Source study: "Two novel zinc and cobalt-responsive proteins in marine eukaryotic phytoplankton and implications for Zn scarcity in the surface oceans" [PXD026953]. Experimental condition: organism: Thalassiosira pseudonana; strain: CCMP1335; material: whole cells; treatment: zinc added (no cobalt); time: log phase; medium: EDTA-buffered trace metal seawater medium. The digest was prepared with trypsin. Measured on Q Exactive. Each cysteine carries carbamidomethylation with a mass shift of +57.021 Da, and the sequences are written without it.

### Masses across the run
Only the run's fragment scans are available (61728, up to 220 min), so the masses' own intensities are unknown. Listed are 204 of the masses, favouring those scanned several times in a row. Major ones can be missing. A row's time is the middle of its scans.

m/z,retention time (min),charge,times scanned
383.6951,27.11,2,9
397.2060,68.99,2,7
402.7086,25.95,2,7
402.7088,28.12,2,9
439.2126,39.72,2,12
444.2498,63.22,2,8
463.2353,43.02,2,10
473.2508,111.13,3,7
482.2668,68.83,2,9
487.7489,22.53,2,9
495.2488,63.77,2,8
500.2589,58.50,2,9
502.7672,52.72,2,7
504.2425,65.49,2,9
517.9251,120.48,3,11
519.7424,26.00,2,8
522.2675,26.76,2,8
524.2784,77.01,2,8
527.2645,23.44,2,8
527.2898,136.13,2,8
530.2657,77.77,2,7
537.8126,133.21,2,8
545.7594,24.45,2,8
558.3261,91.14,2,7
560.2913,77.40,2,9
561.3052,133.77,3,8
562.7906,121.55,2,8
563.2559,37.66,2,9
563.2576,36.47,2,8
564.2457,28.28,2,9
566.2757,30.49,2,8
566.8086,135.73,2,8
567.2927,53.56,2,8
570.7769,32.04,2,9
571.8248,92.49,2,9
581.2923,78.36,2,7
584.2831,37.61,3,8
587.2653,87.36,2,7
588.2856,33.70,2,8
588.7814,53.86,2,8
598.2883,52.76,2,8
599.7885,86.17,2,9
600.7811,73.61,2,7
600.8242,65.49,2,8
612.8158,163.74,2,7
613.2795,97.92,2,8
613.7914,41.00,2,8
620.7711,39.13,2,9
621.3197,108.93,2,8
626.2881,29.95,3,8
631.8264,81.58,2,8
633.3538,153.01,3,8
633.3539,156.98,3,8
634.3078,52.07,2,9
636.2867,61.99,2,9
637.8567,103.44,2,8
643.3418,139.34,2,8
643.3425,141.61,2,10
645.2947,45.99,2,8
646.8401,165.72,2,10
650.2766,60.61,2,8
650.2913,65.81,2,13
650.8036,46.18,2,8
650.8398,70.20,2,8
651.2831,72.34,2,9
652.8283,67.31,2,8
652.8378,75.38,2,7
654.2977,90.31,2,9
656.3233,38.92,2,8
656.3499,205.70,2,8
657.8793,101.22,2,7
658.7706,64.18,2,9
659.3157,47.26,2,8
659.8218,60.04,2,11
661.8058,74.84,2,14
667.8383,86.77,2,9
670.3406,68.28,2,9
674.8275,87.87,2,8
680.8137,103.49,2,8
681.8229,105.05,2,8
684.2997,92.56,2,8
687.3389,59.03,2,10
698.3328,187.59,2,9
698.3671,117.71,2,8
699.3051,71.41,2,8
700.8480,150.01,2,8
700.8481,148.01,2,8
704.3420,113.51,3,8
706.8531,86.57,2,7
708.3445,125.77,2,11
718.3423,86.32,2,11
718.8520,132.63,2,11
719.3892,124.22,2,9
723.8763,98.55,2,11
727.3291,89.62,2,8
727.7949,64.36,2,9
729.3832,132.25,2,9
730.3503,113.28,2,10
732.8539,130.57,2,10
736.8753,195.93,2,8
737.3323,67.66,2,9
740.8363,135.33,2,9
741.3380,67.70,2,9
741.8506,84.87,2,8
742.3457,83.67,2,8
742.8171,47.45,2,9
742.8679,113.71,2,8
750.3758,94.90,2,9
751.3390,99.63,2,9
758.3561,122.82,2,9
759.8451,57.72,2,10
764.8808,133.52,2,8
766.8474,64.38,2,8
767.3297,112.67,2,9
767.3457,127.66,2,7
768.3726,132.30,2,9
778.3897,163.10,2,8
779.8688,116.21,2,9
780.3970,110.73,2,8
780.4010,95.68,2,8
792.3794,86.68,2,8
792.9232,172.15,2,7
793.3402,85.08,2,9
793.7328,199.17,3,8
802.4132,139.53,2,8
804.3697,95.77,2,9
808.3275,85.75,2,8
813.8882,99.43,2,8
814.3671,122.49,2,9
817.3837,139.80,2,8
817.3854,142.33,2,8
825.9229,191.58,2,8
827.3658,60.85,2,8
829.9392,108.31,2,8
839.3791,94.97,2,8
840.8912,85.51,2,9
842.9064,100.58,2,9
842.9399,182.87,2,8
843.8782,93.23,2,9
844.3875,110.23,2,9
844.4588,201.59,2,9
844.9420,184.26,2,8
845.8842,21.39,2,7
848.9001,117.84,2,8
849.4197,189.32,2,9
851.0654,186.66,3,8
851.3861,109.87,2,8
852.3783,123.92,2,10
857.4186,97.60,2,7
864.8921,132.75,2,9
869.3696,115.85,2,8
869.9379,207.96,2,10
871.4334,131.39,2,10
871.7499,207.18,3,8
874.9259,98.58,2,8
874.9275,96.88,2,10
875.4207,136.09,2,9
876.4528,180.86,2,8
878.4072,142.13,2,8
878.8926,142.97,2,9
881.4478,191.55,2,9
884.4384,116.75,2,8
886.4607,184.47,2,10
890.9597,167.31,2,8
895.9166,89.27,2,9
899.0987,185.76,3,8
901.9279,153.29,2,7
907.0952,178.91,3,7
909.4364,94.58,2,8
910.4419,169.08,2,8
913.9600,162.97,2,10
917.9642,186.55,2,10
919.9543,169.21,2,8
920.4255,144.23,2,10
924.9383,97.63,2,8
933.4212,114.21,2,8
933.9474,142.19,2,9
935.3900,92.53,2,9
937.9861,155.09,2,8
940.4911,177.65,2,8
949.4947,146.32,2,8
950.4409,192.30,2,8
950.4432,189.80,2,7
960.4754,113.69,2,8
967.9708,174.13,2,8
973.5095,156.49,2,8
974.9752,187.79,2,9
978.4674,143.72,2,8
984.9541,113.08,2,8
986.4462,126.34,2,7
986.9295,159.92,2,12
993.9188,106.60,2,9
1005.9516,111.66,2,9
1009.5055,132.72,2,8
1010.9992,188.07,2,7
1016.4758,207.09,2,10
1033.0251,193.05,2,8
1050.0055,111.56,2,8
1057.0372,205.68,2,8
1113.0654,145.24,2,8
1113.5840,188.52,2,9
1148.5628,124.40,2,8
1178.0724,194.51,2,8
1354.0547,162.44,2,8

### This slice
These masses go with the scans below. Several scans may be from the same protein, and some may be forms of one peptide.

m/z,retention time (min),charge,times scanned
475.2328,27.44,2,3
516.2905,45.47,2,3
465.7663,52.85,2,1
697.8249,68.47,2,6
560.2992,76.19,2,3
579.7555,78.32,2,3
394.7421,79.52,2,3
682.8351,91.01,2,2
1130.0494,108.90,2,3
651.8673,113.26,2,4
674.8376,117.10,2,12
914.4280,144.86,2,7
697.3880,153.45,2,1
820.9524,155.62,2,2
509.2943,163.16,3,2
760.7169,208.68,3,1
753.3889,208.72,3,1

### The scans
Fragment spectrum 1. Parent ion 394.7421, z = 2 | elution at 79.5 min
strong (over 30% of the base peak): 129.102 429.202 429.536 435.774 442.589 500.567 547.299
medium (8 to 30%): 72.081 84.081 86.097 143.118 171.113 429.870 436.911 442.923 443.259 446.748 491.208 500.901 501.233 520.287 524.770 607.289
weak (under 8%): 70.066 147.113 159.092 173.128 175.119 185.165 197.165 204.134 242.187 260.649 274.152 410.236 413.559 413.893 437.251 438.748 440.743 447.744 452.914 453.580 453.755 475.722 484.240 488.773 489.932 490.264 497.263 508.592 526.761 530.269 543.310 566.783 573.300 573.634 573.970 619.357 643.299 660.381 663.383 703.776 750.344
Sequence: unknown

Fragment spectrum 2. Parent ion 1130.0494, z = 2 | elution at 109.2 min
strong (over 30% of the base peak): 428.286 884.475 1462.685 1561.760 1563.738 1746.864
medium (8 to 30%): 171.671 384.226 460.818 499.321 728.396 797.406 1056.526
Sequence: ALQAEGQVSSMTGDGVNDAPALK, probability 90%
From: P-type sodium-transporting ATPase4 (THAPSDRAFT_34487, B8C1L0, Thalassiosira pseudonana)
Explained peaks: 384.226 b_4; 428.286 y_4; 499.321 y_5; 728.396 y_7; 797.406 b_8; 884.475 y_9; 1056.526 y_11; 1462.685 y_15; 1561.760 y_16; 1746.864 y_18

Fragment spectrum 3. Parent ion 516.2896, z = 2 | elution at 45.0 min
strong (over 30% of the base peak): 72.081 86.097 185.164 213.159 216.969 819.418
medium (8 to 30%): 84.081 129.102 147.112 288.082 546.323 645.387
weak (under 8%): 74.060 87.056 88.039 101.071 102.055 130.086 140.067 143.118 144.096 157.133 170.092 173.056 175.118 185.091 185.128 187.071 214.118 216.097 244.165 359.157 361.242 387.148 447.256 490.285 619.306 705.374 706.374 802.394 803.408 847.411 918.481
Sequence: LVNNTETIK, probability 99%
From: P-type sodium-transporting ATPase4 (THAPSDRAFT_34487, B8C1L0, Thalassiosira pseudonana)
Explained peaks: 72.081 immonium V; 74.060 immonium T; 84.081 immonium K-NH3; 86.097 immonium L/I; 87.056 immonium N; 102.055 immonium E; 129.102 y_1-H2O; 130.086 y_1-NH3; 147.112 y_1; 185.164 a_2; 213.159 b_2; 214.118 int VN; 216.097 int NT; 361.242 y_3; 490.285 y_4; 705.374 y_6; 802.394 y_7-NH3; 819.418 y_7; 918.481 y_8

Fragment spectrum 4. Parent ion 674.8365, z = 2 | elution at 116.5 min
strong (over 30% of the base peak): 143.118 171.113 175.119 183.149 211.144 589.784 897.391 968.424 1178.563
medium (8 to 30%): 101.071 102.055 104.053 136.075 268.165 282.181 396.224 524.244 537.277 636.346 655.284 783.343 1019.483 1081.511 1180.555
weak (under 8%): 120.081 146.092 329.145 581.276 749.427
Sequence: AVPLANGAMSFDR, probability 99%
From: Uncharacterized protein (THAPSDRAFT_20812, B8BQT6, Thalassiosira pseudonana)
Explained peaks: 104.053 immonium M; 120.081 immonium F; 143.118 a_2; 171.113 b_2; 175.119 y_1; 183.149 int PL-CO; 211.144 int PL; 268.165 b_3; 282.181 int PLA; 396.224 int PLAN; 524.244 y_4; 581.276 y_11-NH3²⁺; 589.784 y_11²⁺; 655.284 y_5; 783.343 y_7; 897.391 y_8; 968.424 y_9; 1081.511 y_10; 1178.563 y_11

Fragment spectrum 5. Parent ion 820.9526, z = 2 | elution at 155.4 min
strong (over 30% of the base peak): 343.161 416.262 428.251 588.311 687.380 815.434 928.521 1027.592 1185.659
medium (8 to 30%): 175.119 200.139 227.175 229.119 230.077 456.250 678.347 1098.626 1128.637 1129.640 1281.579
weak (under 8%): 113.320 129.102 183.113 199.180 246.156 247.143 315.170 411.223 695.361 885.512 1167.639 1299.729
Sequence: IDNIGTVLQVGDGIAR, probability 99%
From: ATP synthase subunit alpha, chloroplastic (atpA, A0T0P4, Thalassiosira pseudonana)
Explained peaks: 175.119 y_1; 229.119 b_2; 230.077 int DN; 246.156 y_2; 315.170 a_3; 343.161 b_3; 416.262 y_4; 428.251 a_4; 456.250 b_4; 588.311 y_6; 687.380 y_7; 815.434 y_8; 928.521 y_9; 1027.592 y_10; 1128.637 y_11; 1129.640 y_11 M+1; 1167.639 y_12-H2O; 1185.659 y_12

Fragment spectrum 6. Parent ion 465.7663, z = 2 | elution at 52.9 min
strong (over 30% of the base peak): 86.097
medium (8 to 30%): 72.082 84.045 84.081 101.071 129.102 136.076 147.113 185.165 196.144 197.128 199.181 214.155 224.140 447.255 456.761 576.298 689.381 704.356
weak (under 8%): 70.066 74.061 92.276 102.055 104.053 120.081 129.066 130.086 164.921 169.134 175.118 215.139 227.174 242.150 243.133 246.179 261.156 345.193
Sequence: QILEGGSVK, probability 98%
From: ATP synthase subunit alpha, chloroplastic (atpA, A0T0P4, Thalassiosira pseudonana)
Explained peaks: 72.082 immonium V; 84.045 immonium E-H2O; 84.081 immonium K-NH3; 86.097 immonium L/I; 101.071 a_1; 102.055 immonium E; 129.102 y_1-H2O; 130.086 y_1-NH3; 147.113 y_1; 199.181 int IL-CO; 214.155 a_2; 215.139 int LE-CO; 224.140 b_2-H2O; 227.174 int IL; 242.150 b_2; 243.133 int LE; 246.179 y_2; 345.193 y_7²⁺; 447.255 y_5; 456.761 prec-H2O²⁺; 576.298 y_6; 689.381 y_7

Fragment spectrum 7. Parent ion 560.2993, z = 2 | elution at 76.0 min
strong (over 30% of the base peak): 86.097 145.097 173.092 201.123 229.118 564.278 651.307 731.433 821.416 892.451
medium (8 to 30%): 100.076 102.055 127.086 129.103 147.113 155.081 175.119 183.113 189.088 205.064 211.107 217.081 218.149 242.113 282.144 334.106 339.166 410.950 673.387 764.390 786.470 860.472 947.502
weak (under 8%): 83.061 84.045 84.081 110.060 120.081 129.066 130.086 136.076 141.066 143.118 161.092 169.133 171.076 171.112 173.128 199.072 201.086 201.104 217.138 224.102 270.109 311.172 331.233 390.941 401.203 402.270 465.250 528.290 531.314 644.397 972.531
Sequence: ATSESLEAIAK, probability 99%
From: Uncharacterized protein (THAPSDRAFT_20812, B8BQT6, Thalassiosira pseudonana)
Explained peaks: 84.045 immonium E-H2O; 84.081 immonium K-NH3; 86.097 immonium L/I; 102.055 immonium E; 129.103 y_1-H2O; 130.086 y_1-NH3; 145.097 a_2; 147.113 y_1; 155.081 b_2-H2O; 173.092 b_2; 201.123 y_2-NH3; 218.149 y_2; 242.113 b_3-H2O; 331.233 y_3; 401.203 int SLEA; 402.270 y_4; 465.250 y_9-H2O²⁺; 531.314 y_5; 644.397 y_6; 731.433 y_7; 860.472 y_8; 947.502 y_9

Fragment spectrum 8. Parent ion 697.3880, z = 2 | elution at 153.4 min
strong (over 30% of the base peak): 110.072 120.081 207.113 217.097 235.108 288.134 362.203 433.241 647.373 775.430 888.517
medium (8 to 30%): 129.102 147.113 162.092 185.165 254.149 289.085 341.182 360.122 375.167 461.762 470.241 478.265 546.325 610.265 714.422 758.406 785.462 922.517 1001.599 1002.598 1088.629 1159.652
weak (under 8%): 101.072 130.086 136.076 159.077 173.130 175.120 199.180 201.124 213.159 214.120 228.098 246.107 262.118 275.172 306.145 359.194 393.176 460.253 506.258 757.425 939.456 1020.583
Sequence: FSASLIQTLASQK, probability 99%
From: ATP synthase subunit alpha, chloroplastic (atpA, A0T0P4, Thalassiosira pseudonana)
Explained peaks: 101.072 immonium Q; 120.081 immonium F; 129.102 y_1-H2O; 130.086 y_1-NH3; 147.113 y_1; 159.077 int SA; 173.130 int SL-CO; 201.124 int SL; 207.113 a_2; 217.097 b_2-H2O; 228.098 int SAS-H2O; 235.108 b_2; 246.107 int SAS; 275.172 y_2; 288.134 b_3-H2O; 306.145 b_3; 359.194 int SASL; 362.203 y_3; 375.167 b_4-H2O; 393.176 b_4; 433.241 y_4; 478.265 a_5; 506.258 b_5; 546.325 y_5; 647.373 y_6; 757.425 y_7-H2O; 758.406 y_7-NH3; 775.430 y_7; 888.517 y_8; 1001.599 y_9; 1002.598 y_9 M+1; 1088.629 y_10

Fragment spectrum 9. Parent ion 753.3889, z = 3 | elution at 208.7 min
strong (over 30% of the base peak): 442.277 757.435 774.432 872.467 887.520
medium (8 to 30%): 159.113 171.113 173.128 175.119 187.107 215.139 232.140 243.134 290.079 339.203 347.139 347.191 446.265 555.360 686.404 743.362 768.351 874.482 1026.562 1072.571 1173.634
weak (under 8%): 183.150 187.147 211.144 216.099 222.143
Sequence: SVCEPLQTGITSIDAMIPIGR, probability 99%
From: ATP synthase subunit alpha, chloroplastic (atpA, A0T0P4, Thalassiosira pseudonana)
Explained peaks: 159.113 a_2; 171.113 int GI; 175.119 y_1; 183.150 int PL-CO; 187.107 b_2; 211.144 int PL; 215.139 int IT; 232.140 y_2; 290.079 int CE; 339.203 int PLQ; 347.139 b_3; 442.277 y_4; 555.360 y_5; 686.404 y_6; 757.435 y_7; 872.467 y_8; 1072.571 y_10; 1173.634 y_11

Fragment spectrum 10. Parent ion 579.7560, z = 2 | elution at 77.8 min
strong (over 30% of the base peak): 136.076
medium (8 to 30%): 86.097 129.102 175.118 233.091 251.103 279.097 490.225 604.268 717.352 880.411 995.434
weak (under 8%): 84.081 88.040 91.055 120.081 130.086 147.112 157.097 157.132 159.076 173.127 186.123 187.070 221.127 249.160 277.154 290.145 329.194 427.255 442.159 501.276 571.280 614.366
Sequence: YDYLNAEDR, probability 99%
From: P-type sodium-transporting ATPase4 (THAPSDRAFT_34487, B8C1L0, Thalassiosira pseudonana)
Explained peaks: 86.097 immonium L/I; 88.040 immonium D; 136.076 immonium Y; 175.118 y_1; 249.160 int YL-CO; 251.103 a_2; 277.154 int YL; 279.097 b_2; 290.145 y_2; 442.159 b_3; 490.225 y_4; 604.268 y_5; 717.352 y_6; 880.411 y_7; 995.434 y_8

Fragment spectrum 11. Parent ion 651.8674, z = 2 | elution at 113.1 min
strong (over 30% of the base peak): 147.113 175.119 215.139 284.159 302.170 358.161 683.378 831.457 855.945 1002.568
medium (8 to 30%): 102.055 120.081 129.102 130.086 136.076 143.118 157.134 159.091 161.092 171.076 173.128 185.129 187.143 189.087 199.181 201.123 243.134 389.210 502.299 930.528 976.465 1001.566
Sequence: TSIAVDTIINQK, probability 99%
From: ATP synthase subunit alpha, chloroplastic (atpA, A0T0P4, Thalassiosira pseudonana)
Explained peaks: 129.102 y_1-H2O; 130.086 y_1-NH3; 147.113 y_1; 161.092 a_2; 171.076 b_2-H2O; 189.087 b_2; 284.159 b_3-H2O; 302.170 b_3; 389.210 y_3; 502.299 y_4; 831.457 y_7; 930.528 y_8; 1001.566 y_9

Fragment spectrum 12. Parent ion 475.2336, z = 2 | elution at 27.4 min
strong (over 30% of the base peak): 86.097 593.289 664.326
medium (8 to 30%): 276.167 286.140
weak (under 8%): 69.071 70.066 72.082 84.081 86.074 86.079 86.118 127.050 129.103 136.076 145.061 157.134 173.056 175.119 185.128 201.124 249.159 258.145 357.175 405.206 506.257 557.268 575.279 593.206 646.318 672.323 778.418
Sequence: GDIASTETR, probability 99%
From: ATP synthase subunit alpha, chloroplastic (atpA, A0T0P4, Thalassiosira pseudonana)
Explained peaks: 86.097 immonium L/I; 145.061 a_2; 157.134 int IA-CO; 173.056 b_2; 175.119 y_1; 185.128 int IA; 258.145 a_3; 276.167 y_2; 286.140 b_3; 357.175 b_4; 405.206 y_3; 506.257 y_4; 575.279 y_5-H2O; 593.289 y_5; 646.318 y_6-H2O; 664.326 y_6

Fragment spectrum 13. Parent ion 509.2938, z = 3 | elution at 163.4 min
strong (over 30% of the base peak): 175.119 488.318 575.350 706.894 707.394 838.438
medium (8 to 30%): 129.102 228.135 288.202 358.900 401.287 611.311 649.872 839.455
Sequence: INIRPDEISSIIR, probability 70%; INLRPDEISSIIR, probability 30%
From: ATP synthase subunit alpha, chloroplastic (atpA, A0T0P4, Thalassiosira pseudonana)
Explained peaks (top candidate): 175.119 y_1; 228.135 b_2; 288.202 y_2; 401.287 y_3; 488.318 y_4; 575.350 y_5; 649.872 y_11²⁺; 706.894 y_12²⁺; 707.394 y_12²⁺ M+1; 838.438 b_7

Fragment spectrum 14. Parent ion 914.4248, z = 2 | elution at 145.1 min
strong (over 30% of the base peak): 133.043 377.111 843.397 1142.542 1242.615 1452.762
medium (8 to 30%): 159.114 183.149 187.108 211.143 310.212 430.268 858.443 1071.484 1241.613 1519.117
Sequence: TDCPIVAEVPFSSDYK, probability 90%
From: P-type sodium-transporting ATPase4 (THAPSDRAFT_34487, B8C1L0, Thalassiosira pseudonana)
Explained peaks: 133.043 immonium C(cam); 183.149 int PI-CO; 211.143 int PI; 310.212 int PIV; 377.111 b_3; 843.397 y_7; 1071.484 y_9; 1142.542 y_10; 1241.613 y_11

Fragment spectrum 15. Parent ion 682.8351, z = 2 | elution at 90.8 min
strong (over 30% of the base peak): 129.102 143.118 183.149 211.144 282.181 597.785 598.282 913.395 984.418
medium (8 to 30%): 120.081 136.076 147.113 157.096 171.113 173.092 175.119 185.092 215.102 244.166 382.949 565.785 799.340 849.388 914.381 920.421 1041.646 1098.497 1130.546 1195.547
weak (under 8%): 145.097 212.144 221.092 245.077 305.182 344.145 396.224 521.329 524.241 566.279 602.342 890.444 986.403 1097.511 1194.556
Relative to scan 4, the neutral mass is about 16.00 Da heavier. Recurring here: that scan's b_2, y_1 and y_4. Moved by the same mass, divided by the ion's charge: scan 4's y_7 to 799.340, y_9 to 984.418, y_10 to 1097.511, y_11 to 1194.556, y_11²⁺ to 597.785.
Sequence: AVPLANGAM[Oxidation]SFDR, probability 99%
From: Uncharacterized protein (THAPSDRAFT_20812, B8BQT6, Thalassiosira pseudonana)
Explained peaks: 120.081 immonium F; 143.118 a_2; 171.113 b_2; 175.119 y_1; 282.181 int PLA; 396.224 int PLAN; 524.241 y_4; 565.785 y_11-CH4SO²⁺; 597.785 y_11²⁺; 598.282 y_11²⁺ M+1; 799.340 y_7; 849.388 y_8-CH4SO; 920.421 y_9-CH4SO; 984.418 y_9; 1097.511 y_10; 1194.556 y_11

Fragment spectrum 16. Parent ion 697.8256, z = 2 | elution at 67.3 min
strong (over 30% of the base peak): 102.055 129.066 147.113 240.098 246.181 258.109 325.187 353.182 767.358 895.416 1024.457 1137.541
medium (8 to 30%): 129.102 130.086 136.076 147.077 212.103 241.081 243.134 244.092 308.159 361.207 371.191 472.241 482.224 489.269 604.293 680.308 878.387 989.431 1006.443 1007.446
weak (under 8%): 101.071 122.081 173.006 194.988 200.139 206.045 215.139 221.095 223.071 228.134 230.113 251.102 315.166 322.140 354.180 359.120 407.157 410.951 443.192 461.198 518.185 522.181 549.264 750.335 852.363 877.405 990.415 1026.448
Sequence: EQIEQYDQDVK, probability 99%
From: ATP synthase subunit alpha, chloroplastic (atpA, A0T0P4, Thalassiosira pseudonana)
Explained peaks: 101.071 immonium Q; 102.055 a_1; 129.102 y_1-H2O; 130.086 y_1-NH3; 136.076 immonium Y; 147.113 y_1; 215.139 int IE-CO; 230.113 a_2; 240.098 b_2-H2O; 241.081 b_2-NH3; 243.134 int IE; 244.092 int DQ; 246.181 y_2; 258.109 b_2; 353.182 b_3-H2O; 359.120 int DQD; 361.207 y_3; 371.191 b_3; 407.157 int QYD; 472.241 y_4-NH3; 482.224 b_4-H2O; 489.269 y_4; 522.181 int YDQD; 604.293 y_5; 750.335 y_6-NH3; 767.358 y_6; 877.405 y_7-H2O; 878.387 y_7-NH3; 895.416 y_7; 1006.443 y_8-H2O; 1024.457 y_8; 1137.541 y_9

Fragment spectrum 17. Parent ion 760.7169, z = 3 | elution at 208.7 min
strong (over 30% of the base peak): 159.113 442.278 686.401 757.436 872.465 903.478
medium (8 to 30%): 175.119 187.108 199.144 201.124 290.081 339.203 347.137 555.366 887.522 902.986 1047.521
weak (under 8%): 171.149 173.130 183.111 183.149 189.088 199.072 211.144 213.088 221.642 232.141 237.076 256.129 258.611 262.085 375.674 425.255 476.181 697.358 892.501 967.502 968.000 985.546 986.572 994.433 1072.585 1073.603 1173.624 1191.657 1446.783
Sequence: no reliable match

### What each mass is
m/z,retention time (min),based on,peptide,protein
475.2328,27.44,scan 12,GDIASTETR,atpA
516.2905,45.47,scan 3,LVNNTETIK,P-type sodium-transporting ATPase4 (B8C1L0)
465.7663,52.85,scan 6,QILEGGSVK,atpA
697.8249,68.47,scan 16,EQIEQYDQDVK,atpA
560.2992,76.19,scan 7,ATSESLEAIAK,Uncharacterized protein (B8BQT6)
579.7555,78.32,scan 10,YDYLNAEDR,P-type sodium-transporting ATPase4 (B8C1L0)
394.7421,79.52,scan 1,no label,-
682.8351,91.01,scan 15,AVPLANGAM[Oxidation]SFDR,Uncharacterized protein (B8BQT6)
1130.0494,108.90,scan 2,ALQAEGQVSSMTGDGVNDAPALK,P-type sodium-transporting ATPase4 (B8C1L0)
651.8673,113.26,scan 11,TSIAVDTIINQK,atpA
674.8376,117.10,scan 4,AVPLANGAMSFDR,Uncharacterized protein (B8BQT6)
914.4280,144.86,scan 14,TDCPIVAEVPFSSDYK,P-type sodium-transporting ATPase4 (B8C1L0)
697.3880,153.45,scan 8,FSASLIQTLASQK,atpA
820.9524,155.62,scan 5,IDNIGTVLQVGDGIAR,atpA
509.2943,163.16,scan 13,INIRPDEISSIIR (I or L uncertain),atpA
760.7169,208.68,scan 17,no label,-
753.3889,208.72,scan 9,SVCEPLQTGITSIDAMIPIGR,atpA

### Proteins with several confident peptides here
- Scans 2, 3, 10 and 14: 4 peptides of P-type sodium-transporting ATPase4 (THAPSDRAFT_34487, B8C1L0, Thalassiosira pseudonana). These scans cover residues 242-250, 450-465, 661-683 and 834-842 of its 941 residues.
- Scans 4, 7 and 15: 2 peptides of Uncharacterized protein (THAPSDRAFT_20812, B8BQT6, Thalassiosira pseudonana). These scans cover residues 35-47 and 61-71 of its 148 residues.
- Scans 5, 6, 8, 9, 11, 12, 13 and 16: 8 peptides of ATP synthase subunit alpha, chloroplastic (atpA, A0T0P4, Thalassiosira pseudonana). These scans cover residues 2-41, 82-90, 120-128, 142-162, 177-188 and 457-469 of its 503 residues.